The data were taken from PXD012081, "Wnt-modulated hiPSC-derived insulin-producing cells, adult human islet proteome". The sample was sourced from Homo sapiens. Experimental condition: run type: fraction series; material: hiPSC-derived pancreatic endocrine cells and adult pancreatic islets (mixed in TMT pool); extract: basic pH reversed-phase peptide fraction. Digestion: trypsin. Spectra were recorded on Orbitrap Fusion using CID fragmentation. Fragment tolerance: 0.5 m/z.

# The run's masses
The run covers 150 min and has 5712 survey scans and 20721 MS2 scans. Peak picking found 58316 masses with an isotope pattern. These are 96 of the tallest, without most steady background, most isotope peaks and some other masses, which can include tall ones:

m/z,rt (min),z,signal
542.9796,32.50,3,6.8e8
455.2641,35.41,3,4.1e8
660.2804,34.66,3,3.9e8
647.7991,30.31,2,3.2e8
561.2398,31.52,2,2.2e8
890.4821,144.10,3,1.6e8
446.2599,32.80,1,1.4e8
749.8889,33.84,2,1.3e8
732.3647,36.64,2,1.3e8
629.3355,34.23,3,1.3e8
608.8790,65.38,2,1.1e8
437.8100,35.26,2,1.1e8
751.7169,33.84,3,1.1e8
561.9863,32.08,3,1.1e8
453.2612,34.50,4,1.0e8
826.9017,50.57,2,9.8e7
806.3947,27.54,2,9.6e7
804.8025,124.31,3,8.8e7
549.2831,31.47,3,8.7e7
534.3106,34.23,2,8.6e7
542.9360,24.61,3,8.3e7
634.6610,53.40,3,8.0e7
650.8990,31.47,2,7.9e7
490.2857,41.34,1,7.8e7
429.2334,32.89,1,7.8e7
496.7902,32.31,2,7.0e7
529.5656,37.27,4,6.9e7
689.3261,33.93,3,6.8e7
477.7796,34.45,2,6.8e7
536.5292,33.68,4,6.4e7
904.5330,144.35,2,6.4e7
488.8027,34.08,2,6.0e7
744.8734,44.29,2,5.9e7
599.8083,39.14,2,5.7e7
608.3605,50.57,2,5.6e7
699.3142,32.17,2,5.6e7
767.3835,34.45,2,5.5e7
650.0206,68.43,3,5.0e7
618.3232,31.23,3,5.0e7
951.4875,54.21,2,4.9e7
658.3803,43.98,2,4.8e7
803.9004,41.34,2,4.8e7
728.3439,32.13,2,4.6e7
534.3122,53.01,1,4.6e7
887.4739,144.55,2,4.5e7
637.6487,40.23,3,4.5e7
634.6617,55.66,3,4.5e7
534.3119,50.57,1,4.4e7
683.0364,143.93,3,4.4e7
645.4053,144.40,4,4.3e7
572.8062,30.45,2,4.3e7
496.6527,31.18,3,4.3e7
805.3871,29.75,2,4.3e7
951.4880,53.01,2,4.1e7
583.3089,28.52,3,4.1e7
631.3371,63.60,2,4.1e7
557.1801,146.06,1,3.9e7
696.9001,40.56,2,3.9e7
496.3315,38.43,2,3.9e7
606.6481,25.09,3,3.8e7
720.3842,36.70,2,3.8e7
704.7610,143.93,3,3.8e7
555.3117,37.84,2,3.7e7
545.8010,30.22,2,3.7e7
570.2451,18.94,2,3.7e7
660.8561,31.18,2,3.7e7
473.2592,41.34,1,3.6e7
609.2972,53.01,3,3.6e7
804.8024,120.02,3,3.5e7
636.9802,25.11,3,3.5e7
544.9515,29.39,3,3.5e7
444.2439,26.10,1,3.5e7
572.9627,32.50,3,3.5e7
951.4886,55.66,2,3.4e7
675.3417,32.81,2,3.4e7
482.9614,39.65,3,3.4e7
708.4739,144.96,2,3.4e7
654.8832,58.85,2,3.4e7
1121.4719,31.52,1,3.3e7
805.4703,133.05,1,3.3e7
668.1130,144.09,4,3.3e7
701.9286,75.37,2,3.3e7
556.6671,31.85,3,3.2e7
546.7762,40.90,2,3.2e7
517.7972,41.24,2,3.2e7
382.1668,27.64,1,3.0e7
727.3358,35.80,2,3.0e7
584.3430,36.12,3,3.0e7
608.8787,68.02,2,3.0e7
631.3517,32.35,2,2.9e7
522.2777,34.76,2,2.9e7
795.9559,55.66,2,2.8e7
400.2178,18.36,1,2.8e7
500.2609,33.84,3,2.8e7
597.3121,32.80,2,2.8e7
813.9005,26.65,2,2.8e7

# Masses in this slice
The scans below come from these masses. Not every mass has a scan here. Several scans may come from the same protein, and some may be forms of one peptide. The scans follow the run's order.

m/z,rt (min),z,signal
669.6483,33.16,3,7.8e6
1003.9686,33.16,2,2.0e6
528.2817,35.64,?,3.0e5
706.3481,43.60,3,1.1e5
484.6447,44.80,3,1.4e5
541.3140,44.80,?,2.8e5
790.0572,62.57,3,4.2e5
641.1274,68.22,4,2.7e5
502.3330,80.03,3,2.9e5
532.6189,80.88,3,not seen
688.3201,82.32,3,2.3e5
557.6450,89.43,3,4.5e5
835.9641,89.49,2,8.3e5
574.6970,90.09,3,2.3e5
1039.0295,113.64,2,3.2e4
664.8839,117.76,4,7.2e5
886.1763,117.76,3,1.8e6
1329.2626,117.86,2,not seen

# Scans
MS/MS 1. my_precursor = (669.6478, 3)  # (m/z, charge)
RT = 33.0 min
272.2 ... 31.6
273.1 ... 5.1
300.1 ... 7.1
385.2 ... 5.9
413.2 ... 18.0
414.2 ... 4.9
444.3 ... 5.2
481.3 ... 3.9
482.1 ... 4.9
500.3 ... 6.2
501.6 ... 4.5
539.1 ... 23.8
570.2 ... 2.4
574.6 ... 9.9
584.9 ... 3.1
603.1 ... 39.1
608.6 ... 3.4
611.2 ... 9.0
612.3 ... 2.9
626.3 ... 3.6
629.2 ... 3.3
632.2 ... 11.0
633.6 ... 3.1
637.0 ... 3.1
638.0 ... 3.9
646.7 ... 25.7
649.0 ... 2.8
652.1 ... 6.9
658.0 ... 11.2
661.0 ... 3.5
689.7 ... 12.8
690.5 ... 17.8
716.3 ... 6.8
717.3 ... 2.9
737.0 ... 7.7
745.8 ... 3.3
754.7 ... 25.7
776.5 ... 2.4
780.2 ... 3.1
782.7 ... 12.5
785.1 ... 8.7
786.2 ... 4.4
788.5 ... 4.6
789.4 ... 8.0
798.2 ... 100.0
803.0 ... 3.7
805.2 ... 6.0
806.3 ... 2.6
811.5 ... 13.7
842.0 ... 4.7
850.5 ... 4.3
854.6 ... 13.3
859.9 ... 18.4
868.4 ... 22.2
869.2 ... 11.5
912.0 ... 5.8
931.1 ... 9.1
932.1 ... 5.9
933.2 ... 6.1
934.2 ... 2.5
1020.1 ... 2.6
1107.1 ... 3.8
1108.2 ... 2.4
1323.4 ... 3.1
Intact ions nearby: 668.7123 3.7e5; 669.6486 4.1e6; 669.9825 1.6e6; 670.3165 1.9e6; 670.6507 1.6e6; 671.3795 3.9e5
Ranking:
#1 [+42.0106]-AADISESSGADC[+57.0215]K[+229.1629]GDPR - secure
Protein: Density-regulated protein (DENR, O43583)
Peak labels:
mz,ion
798.2,y13²⁺
603.1,y9²⁺
272.2,y2
754.7,y12²⁺
646.7,y10²⁺
539.1,y7²⁺
868.4,b15²⁺
859.9,b15-NH3²⁺ or b15-H2O²⁺
413.2,b4
854.6,y14²⁺
689.7,y11²⁺
782.7,b13²⁺
632.2,y16³⁺
574.6,y8²⁺
611.2,b6-H2O
300.1,b3
716.3,b7
500.3,b5
912.0,y15²⁺
444.3,y4
414.2,b4 M+1
629.2,b6
717.3,b7 M+1
612.3,b6-H2O M+1

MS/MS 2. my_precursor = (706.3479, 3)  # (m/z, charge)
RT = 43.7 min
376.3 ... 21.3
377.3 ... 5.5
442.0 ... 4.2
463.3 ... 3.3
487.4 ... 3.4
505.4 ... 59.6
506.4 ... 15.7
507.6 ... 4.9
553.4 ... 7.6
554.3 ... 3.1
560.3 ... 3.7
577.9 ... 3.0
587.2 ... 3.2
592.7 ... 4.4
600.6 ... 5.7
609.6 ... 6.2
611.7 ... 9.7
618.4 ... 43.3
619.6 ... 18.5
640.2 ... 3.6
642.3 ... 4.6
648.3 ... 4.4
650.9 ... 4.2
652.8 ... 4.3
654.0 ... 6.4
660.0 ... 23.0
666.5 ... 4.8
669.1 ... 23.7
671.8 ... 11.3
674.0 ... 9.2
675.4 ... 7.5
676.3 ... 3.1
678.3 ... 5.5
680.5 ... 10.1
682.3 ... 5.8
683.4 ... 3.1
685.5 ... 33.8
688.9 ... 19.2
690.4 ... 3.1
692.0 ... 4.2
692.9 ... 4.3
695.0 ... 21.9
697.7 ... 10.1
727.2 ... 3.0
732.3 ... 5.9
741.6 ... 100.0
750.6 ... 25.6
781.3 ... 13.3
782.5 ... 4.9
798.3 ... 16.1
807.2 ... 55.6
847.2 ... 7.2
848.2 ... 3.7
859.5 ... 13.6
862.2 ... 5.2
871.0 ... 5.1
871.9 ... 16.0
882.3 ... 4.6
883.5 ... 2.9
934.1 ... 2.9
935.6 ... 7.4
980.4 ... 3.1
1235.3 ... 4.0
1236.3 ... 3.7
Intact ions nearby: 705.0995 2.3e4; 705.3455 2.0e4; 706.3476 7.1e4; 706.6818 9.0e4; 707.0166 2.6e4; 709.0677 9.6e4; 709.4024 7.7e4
Ranking:
#1 [+229.1629]-SENEGTSDGETYIEK[+229.1629] - secure
Protein: Kinesin-like protein KIF13A (KIF13A, Q9H1H9)
Peak labels:
mz,ion
741.6,b12-H2O²⁺
505.4,y2
807.2,b13²⁺
618.4,y3
750.6,b12²⁺
669.1,b11²⁺
660.0,b11-H2O²⁺
376.3,y1
871.9,b14²⁺
506.4,y2 M+1
781.3,y4
377.3,y1 M+1
782.5,y4 M+1
560.3,b3
487.4,y2-H2O

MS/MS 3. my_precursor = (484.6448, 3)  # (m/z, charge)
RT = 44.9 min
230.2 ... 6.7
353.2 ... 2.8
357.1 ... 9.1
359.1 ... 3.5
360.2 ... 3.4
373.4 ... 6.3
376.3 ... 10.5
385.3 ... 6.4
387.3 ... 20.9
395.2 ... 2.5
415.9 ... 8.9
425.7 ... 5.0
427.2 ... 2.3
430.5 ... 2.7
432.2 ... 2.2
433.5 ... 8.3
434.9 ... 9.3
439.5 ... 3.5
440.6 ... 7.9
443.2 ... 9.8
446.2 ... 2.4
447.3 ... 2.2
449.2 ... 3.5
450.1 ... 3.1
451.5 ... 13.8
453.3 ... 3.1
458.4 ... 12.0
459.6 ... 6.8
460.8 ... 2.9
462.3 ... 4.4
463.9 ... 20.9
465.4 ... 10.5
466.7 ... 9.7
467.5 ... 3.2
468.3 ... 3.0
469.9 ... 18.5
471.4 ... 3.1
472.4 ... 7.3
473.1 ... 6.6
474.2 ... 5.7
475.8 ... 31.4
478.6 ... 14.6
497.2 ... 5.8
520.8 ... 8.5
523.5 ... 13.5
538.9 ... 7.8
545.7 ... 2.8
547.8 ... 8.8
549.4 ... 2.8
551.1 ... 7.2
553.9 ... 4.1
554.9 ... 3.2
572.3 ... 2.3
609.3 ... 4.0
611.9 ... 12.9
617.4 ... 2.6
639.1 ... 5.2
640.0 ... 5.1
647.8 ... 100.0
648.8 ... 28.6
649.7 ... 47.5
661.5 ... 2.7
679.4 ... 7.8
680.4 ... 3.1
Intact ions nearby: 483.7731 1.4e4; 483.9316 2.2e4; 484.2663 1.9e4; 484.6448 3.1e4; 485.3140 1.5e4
Ranking:
#1 [+229.1629]-K[+229.1629]GEGVFK[+229.1629] - probable
Protein: BBSome complex member BBS7 (BBS7, Q8IWZ6)
Peak labels:
mz,ion
387.3,b3²⁺
523.5,y2
376.3,y1
465.4,b5²⁺
415.9,b4²⁺
433.5,y6²⁺
679.4,y4
680.4,y4 M+1

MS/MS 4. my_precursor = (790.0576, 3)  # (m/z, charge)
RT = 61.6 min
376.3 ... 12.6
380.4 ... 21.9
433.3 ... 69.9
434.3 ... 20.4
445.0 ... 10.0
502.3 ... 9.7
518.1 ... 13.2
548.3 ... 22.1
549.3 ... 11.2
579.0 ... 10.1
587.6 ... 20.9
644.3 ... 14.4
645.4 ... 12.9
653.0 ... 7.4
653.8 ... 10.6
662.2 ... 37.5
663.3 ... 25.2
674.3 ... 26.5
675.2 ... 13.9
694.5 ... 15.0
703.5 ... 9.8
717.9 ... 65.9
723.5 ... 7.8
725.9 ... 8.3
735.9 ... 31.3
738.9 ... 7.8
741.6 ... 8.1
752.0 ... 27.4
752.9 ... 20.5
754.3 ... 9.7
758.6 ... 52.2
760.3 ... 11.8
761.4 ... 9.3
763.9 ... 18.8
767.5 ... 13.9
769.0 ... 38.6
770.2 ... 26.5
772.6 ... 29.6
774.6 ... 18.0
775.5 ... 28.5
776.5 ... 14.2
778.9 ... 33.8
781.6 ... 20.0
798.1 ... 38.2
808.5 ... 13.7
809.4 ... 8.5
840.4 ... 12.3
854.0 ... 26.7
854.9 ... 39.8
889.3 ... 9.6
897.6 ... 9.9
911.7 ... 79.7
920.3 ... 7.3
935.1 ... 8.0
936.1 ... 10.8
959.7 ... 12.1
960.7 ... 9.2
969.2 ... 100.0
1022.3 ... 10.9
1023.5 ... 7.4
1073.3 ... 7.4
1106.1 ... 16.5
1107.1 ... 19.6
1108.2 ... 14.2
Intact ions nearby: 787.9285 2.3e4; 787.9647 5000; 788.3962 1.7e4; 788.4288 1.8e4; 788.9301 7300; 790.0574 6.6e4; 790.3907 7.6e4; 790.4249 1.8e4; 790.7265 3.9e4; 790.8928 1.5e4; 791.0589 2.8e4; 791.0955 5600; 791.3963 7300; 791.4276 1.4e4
Ranking:
#1 [+229.1629]-EREDEIATMEC[+57.0215]INN[+0.9840]GK[+229.1629] - probable
Protein: 4-trimethylaminobutyraldehyde dehydrogenase (ALDH9A1, P49189)
Peak labels:
mz,ion
433.3,y2
662.2,y4
775.5,y5
854.0,b12²⁺ or y13-H2O²⁺
548.3,y3
380.4,b4²⁺
587.6,b8²⁺
434.3,y2 M+1
644.3,b3 or y4-H2O
776.5,y5 M+1
376.3,y1
445.0,b5²⁺
653.0,b9²⁺

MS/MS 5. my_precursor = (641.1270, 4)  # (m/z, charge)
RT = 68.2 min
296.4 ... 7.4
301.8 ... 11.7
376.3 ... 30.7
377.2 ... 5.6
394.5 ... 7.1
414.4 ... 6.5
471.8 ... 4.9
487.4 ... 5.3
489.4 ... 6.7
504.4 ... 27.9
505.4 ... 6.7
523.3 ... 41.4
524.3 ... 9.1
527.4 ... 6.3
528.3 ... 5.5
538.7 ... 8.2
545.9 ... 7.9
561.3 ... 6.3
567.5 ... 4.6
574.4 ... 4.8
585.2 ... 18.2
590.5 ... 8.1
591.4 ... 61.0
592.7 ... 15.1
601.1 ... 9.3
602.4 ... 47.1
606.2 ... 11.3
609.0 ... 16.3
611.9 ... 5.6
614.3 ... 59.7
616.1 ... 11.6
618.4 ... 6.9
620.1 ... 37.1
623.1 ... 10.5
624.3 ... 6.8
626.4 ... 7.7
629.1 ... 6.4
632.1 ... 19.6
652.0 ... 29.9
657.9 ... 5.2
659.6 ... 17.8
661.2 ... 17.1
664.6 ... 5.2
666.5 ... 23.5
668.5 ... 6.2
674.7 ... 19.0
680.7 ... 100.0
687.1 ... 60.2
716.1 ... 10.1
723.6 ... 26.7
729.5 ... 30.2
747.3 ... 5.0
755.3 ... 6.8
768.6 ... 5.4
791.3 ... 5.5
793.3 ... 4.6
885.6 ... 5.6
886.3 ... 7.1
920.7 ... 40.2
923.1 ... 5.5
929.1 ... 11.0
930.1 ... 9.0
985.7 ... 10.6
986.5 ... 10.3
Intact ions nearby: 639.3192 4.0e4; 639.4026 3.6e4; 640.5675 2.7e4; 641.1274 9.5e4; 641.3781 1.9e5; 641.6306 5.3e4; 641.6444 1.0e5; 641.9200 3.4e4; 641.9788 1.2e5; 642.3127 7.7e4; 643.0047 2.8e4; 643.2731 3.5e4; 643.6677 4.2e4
Ranking:
#1 [+229.1629]-HGVPPPC[+57.0215]K[+229.1629]PLASASISQK[+229.1629] - secure
Protein: Tyrosine-protein phosphatase non-receptor type 23 (PTPN23, Q9H3S7)
Peak labels:
mz,ion
680.7,y15³⁺
591.4,y3
687.1,b16³⁺
602.4,b4-H2O
523.3,b3
920.7,b14-H2O²⁺
620.1,b14³⁺
376.3,y1
729.5,b17³⁺
504.4,y2
666.5,b8²⁺
616.1,y10²⁺
524.3,b3 M+1
538.7,b11³⁺
296.4,y3²⁺
377.2,y1 M+1
923.1,y13²⁺
574.4,y3-NH3

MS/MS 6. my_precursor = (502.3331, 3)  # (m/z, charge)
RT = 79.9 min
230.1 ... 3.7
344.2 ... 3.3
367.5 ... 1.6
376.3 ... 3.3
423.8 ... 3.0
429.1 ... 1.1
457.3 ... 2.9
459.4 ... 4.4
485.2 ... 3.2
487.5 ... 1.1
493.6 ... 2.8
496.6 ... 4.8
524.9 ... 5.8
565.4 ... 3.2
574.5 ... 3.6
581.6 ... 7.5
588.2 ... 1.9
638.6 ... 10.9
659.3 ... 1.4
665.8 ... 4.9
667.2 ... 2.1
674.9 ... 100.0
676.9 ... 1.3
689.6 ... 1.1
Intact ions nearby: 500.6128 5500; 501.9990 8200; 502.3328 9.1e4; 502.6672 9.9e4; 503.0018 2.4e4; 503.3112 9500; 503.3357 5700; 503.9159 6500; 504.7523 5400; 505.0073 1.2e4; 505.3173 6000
Ranking:
#1 [+229.1629]-NLMALK[+229.1629]K[+229.1629] - secure
Protein: Palmitoyl-protein thioesterase 1 (PPT1, P50897)
Peak labels:
mz,ion
581.6,y6²⁺
524.9,y5²⁺
459.4,y4²⁺
344.2,b1
376.3,y1
565.4,b6²⁺
423.8,y3²⁺
457.3,b2
659.3,b4

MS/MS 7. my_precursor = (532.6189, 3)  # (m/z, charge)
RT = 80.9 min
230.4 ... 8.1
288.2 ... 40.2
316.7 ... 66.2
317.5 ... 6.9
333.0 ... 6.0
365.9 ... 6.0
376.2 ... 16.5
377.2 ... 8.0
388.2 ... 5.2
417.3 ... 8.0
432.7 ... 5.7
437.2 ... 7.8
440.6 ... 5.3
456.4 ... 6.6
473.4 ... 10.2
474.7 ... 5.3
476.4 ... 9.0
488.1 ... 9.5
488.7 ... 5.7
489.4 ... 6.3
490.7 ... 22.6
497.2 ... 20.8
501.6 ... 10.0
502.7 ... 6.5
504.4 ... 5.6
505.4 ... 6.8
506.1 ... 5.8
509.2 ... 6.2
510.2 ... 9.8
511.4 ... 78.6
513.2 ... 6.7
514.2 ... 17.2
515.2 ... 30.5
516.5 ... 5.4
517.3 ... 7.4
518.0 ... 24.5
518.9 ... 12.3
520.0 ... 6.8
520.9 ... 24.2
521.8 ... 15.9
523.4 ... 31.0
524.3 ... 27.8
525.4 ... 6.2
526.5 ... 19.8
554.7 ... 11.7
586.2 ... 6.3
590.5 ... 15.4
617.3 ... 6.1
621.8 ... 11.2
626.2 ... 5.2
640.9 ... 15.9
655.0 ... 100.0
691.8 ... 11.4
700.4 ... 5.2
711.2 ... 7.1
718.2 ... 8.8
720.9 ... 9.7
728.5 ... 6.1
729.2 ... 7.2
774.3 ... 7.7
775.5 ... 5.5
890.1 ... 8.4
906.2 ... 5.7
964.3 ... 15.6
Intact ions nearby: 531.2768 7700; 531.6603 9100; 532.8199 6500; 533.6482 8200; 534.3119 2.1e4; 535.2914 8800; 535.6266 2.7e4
Ranking:
#1 [+229.1629]-RMDVFTEAELR - secure
Protein: Conserved oligomeric Golgi complex subunit 8 (COG8, Q96MW5)
Peak labels:
mz,ion
655.0,b9²⁺
316.7,b3²⁺
288.2,y2
490.7,b6²⁺
590.5,b8²⁺
554.7,b7²⁺
488.1,y4
718.2,y6
417.3,y3
517.3,b2
489.4,a2
617.3,y5

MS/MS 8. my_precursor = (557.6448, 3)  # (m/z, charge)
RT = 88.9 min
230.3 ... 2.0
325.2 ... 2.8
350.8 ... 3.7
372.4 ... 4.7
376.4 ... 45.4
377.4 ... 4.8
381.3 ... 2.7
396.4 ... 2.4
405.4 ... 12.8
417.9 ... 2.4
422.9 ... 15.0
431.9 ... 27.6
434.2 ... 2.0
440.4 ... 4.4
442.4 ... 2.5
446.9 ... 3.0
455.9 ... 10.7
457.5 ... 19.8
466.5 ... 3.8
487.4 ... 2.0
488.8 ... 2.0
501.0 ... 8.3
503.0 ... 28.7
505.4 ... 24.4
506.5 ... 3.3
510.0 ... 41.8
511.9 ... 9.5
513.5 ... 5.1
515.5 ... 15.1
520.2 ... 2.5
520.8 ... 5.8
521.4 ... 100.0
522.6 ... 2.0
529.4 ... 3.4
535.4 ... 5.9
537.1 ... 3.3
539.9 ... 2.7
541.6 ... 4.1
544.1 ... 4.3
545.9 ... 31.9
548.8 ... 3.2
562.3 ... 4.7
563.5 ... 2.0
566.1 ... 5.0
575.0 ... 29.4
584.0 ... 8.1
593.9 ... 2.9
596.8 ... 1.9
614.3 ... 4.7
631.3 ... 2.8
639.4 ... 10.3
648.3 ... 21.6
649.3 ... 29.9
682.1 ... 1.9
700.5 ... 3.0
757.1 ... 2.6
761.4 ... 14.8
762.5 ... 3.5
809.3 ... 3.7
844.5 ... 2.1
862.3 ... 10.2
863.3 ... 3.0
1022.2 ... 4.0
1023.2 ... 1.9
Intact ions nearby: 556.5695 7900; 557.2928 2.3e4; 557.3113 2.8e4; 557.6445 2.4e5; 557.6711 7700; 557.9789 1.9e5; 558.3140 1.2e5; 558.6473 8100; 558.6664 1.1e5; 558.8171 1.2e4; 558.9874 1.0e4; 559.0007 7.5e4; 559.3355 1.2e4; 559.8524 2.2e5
Ranking:
#1 [+229.1629]-VIATFTC[+57.0215]SGEK[+229.1629] - secure
Protein: 4-trimethylaminobutyraldehyde dehydrogenase (ALDH9A1, P49189)
Peak labels:
mz,ion
376.4,y1
649.3,y4
575.0,b9-H2O²⁺
503.0,b7-H2O²⁺
431.9,b6²⁺
505.4,y2
648.3,b10²⁺
422.9,b6-H2O²⁺
761.4,b5
405.4,y5²⁺
455.9,y6²⁺
639.4,b10-H2O²⁺
862.3,b6
511.9,b7²⁺
584.0,b9²⁺
513.5,b3
377.4,y1 M+1
562.3,y3
614.3,b4
809.3,y5
762.5,b5 M+1
529.4,y7²⁺
506.5,y2 M+1
863.3,b6 M+1
631.3,y4-H2O
381.3,b5²⁺
442.4,b2
844.5,b6-H2O
563.5,y3 M+1

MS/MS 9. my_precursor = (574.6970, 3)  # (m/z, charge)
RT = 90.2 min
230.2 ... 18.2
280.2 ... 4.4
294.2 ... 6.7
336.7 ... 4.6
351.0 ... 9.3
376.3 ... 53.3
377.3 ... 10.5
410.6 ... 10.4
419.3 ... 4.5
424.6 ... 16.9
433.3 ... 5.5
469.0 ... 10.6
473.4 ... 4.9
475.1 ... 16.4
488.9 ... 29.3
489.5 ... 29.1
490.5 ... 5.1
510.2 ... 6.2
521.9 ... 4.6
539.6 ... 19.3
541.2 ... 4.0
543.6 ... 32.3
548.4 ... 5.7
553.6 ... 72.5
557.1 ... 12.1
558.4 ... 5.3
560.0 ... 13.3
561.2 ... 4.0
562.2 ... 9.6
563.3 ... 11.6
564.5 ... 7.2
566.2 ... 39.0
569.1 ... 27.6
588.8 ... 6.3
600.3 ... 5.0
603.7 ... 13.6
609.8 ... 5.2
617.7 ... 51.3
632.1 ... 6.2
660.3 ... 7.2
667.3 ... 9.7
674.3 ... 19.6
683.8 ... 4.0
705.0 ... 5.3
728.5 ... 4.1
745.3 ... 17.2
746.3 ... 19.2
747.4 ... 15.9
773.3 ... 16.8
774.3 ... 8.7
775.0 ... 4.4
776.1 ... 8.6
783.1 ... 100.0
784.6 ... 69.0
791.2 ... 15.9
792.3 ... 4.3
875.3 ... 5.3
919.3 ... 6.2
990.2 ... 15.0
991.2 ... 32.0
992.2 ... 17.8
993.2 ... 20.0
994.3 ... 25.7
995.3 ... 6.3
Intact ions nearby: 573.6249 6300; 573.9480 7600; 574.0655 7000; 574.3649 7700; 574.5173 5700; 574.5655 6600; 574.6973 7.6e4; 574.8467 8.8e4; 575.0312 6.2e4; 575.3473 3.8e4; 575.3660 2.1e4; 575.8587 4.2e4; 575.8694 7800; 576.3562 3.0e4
Ranking:
#1 [+229.1629]-K[+229.1629]LFEEQLK[+229.1629] - secure
Protein: Tyrosine-protein phosphatase non-receptor type 23 (PTPN23, Q9H3S7)
Peak labels:
mz,ion
553.6,b5²⁺
376.3,y1
617.7,b6²⁺ or y3
488.9,b4²⁺
489.5,y2
674.3,b7²⁺
746.3,y4
424.6,b3²⁺
377.3,y1 M+1
351.0,b2²⁺
294.2,b1²⁺
875.3,y5
490.5,y2 M+1
600.3,y3-NH3
728.5,y4-H2O

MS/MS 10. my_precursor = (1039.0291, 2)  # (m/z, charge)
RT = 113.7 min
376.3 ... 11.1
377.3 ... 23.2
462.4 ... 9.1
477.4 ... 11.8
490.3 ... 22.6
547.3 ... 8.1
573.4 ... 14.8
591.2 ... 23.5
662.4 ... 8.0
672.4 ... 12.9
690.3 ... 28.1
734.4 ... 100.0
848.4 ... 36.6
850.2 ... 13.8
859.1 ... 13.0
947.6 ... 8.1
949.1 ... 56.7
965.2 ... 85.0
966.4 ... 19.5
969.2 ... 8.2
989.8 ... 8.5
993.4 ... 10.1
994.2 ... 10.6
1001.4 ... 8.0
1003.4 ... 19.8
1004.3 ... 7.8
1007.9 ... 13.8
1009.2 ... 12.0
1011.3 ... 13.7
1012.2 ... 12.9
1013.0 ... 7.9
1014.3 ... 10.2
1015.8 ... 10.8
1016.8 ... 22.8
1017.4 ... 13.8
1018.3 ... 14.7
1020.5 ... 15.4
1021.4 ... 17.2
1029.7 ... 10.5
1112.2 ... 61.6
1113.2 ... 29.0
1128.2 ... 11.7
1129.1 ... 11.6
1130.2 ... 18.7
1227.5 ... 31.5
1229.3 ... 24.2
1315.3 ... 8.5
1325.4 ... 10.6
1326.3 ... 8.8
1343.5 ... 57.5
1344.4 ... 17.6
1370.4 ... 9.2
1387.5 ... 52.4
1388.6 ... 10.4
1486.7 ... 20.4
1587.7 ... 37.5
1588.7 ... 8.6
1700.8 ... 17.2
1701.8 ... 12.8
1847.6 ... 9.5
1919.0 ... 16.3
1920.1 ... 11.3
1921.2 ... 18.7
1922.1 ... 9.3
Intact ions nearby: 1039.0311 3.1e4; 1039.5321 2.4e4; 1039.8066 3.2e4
Ranking:
#1 [+229.1629]-FITVC[+57.0215]DYTNPC[+57.0215]TK[+229.1629] - secure
Protein: Myeloid differentiation primary response protein MyD88 (MYD88, Q99836)
Peak labels:
mz,ion
734.4,y4
965.2,b6
1112.2,y7
1343.5,b9
949.1,y6
1387.5,y9
1587.7,y11
848.4,y5
1227.5,y8
1113.2,y7 M+1
690.3,b4
591.2,b3
377.3,b1
490.3,b2
1486.7,y10
966.4,b6 M+1
1344.4,b9 M+1
1700.8,y12
850.2,b5
672.4,b4-H2O
1701.8,y12 M+1
477.4,y2
376.3,y1
1029.7,prec-H2O²⁺
1388.6,y9 M+1
1370.4,y9-NH3
462.4,a2
1588.7,y11 M+1
662.4,a4

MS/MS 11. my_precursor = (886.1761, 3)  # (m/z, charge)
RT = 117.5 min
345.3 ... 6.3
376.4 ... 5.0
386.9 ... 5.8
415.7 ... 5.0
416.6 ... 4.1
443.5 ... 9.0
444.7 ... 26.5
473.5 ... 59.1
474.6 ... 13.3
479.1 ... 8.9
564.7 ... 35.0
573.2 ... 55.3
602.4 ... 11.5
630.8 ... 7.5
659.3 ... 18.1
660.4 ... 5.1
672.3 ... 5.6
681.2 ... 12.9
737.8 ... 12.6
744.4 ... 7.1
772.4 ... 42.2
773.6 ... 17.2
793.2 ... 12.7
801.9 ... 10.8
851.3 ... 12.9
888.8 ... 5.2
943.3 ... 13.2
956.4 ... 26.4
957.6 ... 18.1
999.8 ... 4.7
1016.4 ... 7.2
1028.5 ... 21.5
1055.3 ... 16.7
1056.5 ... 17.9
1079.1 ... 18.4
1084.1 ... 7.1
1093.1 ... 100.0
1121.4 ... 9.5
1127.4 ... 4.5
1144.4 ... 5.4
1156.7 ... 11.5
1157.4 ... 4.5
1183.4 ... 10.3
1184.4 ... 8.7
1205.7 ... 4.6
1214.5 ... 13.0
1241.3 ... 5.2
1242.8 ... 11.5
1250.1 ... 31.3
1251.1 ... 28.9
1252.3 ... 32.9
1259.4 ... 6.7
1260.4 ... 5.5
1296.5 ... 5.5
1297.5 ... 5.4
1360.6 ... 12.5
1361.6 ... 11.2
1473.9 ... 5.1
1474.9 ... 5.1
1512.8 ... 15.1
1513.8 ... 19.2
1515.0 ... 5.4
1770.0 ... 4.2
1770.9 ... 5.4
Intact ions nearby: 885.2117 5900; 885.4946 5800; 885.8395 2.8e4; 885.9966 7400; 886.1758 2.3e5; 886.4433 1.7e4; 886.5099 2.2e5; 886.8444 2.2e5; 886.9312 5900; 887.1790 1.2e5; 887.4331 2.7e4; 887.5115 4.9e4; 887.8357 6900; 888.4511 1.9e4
Ranking:
#1 [+229.1629]-DAGEGLLAVQITDQEGK[+229.1629]PK[+229.1629] - secure
Protein: Filamin-B (FLNB, O75369)
Peak labels:
mz,ion
1093.1,y16²⁺ or b17²⁺
473.5,y2
573.2,y6²⁺
772.4,b6
444.7,y4²⁺
956.4,b8
1028.5,y15²⁺
659.3,b5
773.6,b6 M+1
1512.8,b13
474.6,y2 M+1
943.3,y13²⁺
681.2,y8²⁺
851.3,y11²⁺
737.8,y9²⁺
1360.6,y8
1156.7,y18²⁺
1242.8,y7-NH3
602.4,b4
1361.6,y8 M+1
801.9,y10²⁺
1121.4,y17²⁺
443.5,b7²⁺
744.4,a6
345.3,b1
1770.9,b15 M+1
1473.9,y9
1474.9,y9 M+1
660.4,b5 M+1
376.4,y1
999.8,y14²⁺
1770.0,b15

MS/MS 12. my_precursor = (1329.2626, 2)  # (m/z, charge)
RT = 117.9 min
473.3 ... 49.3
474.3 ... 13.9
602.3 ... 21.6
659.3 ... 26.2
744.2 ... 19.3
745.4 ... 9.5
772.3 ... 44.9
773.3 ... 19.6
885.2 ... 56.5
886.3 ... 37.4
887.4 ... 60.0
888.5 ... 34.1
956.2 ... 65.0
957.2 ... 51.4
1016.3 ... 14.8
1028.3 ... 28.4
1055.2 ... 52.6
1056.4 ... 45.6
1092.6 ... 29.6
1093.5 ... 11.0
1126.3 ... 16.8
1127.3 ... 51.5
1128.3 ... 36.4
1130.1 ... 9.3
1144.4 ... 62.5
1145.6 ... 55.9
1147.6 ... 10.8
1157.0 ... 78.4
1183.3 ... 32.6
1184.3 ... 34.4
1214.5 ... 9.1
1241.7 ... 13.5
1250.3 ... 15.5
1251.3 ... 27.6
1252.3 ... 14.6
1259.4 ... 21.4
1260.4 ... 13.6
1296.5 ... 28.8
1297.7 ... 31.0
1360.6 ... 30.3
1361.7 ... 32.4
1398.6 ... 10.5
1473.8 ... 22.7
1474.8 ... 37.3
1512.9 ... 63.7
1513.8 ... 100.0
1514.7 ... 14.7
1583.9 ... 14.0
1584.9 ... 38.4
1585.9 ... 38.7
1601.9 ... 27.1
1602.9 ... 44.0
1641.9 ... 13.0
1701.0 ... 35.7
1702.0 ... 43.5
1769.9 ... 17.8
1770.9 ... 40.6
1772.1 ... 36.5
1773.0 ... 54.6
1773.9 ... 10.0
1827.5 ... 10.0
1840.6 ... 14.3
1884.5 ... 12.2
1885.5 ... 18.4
Ranking:
#1 [+229.1629]-DAGEGLLAVQITDQEGK[+229.1629]PK[+229.1629] as its M+1 isotope - secure
Protein: Filamin-B (FLNB, O75369)
Peak labels:
mz,ion
1157.0,y18²⁺
956.2,b8
1512.9,b13
1144.4,y6
887.4,y4
885.2,b7
1145.6,y6 M+1
473.3,y2
772.3,b6
1702.0,y11 M+1
886.3,b7 M+1
1701.0,y11
888.5,y4 M+1
1361.7,y8 M+1
1360.6,y8
1092.6,y16²⁺ or b17²⁺
1296.5,b11
1028.3,y15²⁺
1601.9,y10
659.3,b5
1473.8,y9
602.3,b4
1259.4,y7
773.3,b6 M+1
744.2,a6
1769.9,b15
1016.3,y5
1583.9,y10-H2O
474.3,y2 M+1
1260.4,y7 M+1
1241.7,y7-H2O
1147.6,y18-H2O²⁺

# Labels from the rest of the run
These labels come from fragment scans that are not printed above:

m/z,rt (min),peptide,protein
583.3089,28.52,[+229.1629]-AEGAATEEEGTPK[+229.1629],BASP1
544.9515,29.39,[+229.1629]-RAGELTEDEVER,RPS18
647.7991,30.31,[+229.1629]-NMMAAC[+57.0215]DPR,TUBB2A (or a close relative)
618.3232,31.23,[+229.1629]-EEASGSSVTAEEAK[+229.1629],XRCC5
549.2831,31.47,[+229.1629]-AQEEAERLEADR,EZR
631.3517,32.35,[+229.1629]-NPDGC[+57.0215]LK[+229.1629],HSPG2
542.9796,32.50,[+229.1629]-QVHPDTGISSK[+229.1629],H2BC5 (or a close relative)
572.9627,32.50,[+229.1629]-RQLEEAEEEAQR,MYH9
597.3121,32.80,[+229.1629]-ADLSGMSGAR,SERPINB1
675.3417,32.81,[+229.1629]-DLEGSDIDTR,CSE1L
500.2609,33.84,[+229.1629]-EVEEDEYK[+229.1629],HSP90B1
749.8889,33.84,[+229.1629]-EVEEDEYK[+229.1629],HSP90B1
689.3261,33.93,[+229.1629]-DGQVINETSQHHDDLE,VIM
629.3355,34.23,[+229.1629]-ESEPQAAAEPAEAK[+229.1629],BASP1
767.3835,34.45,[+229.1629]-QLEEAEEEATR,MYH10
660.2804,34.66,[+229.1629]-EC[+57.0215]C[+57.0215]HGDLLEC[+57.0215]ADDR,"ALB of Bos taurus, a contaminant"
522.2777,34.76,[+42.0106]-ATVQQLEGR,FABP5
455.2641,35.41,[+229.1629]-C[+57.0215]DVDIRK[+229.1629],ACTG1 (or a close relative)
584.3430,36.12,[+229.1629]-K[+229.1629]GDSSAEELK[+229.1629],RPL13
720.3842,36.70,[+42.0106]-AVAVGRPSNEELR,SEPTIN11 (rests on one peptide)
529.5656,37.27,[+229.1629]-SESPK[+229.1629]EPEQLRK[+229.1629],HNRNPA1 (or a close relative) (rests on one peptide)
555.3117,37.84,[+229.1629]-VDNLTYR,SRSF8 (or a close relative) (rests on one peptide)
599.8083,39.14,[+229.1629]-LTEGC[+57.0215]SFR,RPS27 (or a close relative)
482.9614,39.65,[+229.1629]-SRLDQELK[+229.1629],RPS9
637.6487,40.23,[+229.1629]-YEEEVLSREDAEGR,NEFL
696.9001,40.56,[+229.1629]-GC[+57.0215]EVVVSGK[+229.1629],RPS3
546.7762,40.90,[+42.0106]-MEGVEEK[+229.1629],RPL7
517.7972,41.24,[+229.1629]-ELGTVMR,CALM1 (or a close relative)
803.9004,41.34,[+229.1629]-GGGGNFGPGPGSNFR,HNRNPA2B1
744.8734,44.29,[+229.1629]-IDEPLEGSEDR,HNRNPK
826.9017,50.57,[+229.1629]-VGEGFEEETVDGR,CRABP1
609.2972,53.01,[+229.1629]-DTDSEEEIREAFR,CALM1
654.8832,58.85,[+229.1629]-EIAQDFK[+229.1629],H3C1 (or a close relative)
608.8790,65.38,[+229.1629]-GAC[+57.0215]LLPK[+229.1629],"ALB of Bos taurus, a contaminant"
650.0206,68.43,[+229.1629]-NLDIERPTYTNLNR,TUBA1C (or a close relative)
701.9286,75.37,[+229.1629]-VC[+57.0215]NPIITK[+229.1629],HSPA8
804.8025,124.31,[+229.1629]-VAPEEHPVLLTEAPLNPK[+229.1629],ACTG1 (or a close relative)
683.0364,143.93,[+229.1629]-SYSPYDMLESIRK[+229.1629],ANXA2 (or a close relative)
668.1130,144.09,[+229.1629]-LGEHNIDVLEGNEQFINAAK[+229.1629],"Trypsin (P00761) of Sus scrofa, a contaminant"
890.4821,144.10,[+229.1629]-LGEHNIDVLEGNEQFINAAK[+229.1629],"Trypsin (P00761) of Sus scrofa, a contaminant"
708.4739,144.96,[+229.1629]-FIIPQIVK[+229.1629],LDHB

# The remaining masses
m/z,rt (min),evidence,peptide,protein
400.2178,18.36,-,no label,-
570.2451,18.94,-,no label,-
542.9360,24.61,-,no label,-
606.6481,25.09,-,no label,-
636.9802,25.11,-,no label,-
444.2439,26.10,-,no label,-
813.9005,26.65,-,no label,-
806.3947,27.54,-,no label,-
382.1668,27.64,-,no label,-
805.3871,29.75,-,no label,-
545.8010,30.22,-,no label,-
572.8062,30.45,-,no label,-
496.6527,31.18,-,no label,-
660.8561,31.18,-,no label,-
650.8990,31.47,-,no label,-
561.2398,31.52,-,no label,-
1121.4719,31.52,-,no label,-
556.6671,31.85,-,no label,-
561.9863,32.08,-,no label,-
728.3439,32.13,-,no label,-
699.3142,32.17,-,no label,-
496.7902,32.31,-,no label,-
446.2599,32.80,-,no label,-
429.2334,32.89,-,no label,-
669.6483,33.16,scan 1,[+42.0106]-AADISESSGADC[+57.0215]K[+229.1629]GDPR,DENR
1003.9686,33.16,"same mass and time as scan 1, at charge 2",[+42.0106]-AADISESSGADC[+57.0215]K[+229.1629]GDPR,DENR
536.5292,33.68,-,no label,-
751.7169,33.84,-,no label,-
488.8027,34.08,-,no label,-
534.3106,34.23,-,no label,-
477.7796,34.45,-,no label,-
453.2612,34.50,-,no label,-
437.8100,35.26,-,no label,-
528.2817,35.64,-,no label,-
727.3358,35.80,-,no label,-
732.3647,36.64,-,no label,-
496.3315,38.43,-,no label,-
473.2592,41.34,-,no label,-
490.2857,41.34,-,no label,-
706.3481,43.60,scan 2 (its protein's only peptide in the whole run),[+229.1629]-SENEGTSDGETYIEK[+229.1629],KIF13A (rests on one peptide)
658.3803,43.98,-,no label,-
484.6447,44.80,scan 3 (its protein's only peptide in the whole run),[+229.1629]-K[+229.1629]GEGVFK[+229.1629],BBS7 (rests on one peptide)
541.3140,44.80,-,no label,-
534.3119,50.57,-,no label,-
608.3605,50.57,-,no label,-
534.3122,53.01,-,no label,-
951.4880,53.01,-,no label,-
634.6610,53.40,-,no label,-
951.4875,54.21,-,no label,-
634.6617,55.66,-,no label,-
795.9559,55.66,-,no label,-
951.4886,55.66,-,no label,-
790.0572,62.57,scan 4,[+229.1629]-EREDEIATMEC[+57.0215]INN[+0.9840]GK[+229.1629],ALDH9A1
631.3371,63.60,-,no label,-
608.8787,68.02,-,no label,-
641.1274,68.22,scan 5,[+229.1629]-HGVPPPC[+57.0215]K[+229.1629]PLASASISQK[+229.1629],PTPN23
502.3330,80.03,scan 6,[+229.1629]-NLMALK[+229.1629]K[+229.1629],PPT1
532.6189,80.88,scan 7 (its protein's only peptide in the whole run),[+229.1629]-RMDVFTEAELR,COG8 (rests on one peptide)
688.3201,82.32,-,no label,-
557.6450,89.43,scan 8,[+229.1629]-VIATFTC[+57.0215]SGEK[+229.1629],ALDH9A1
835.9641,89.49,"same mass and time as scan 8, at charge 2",[+229.1629]-VIATFTC[+57.0215]SGEK[+229.1629],ALDH9A1
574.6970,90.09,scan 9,[+229.1629]-K[+229.1629]LFEEQLK[+229.1629],PTPN23
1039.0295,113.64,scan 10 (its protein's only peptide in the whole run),[+229.1629]-FITVC[+57.0215]DYTNPC[+57.0215]TK[+229.1629],MYD88 (rests on one peptide)
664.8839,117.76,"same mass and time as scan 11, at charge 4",[+229.1629]-DAGEGLLAVQITDQEGK[+229.1629]PK[+229.1629],FLNB
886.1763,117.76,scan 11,[+229.1629]-DAGEGLLAVQITDQEGK[+229.1629]PK[+229.1629],FLNB
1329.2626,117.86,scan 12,[+229.1629]-DAGEGLLAVQITDQEGK[+229.1629]PK[+229.1629] as its M+1 isotope,FLNB
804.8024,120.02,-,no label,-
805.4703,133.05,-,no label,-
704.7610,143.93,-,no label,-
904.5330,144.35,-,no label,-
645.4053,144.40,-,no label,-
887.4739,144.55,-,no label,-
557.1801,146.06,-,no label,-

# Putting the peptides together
- Scans 4 and 8: 2 peptides of 4-trimethylaminobutyraldehyde dehydrogenase (ALDH9A1, P49189). These scans cover residues 39-49 and 86-101 of its 494 residues.
- Scans 5 and 9: 2 peptides of Tyrosine-protein phosphatase non-receptor type 23 (PTPN23, Q9H3S7). These scans cover residues 600-607 and 1460-1477 of its 1636 residues.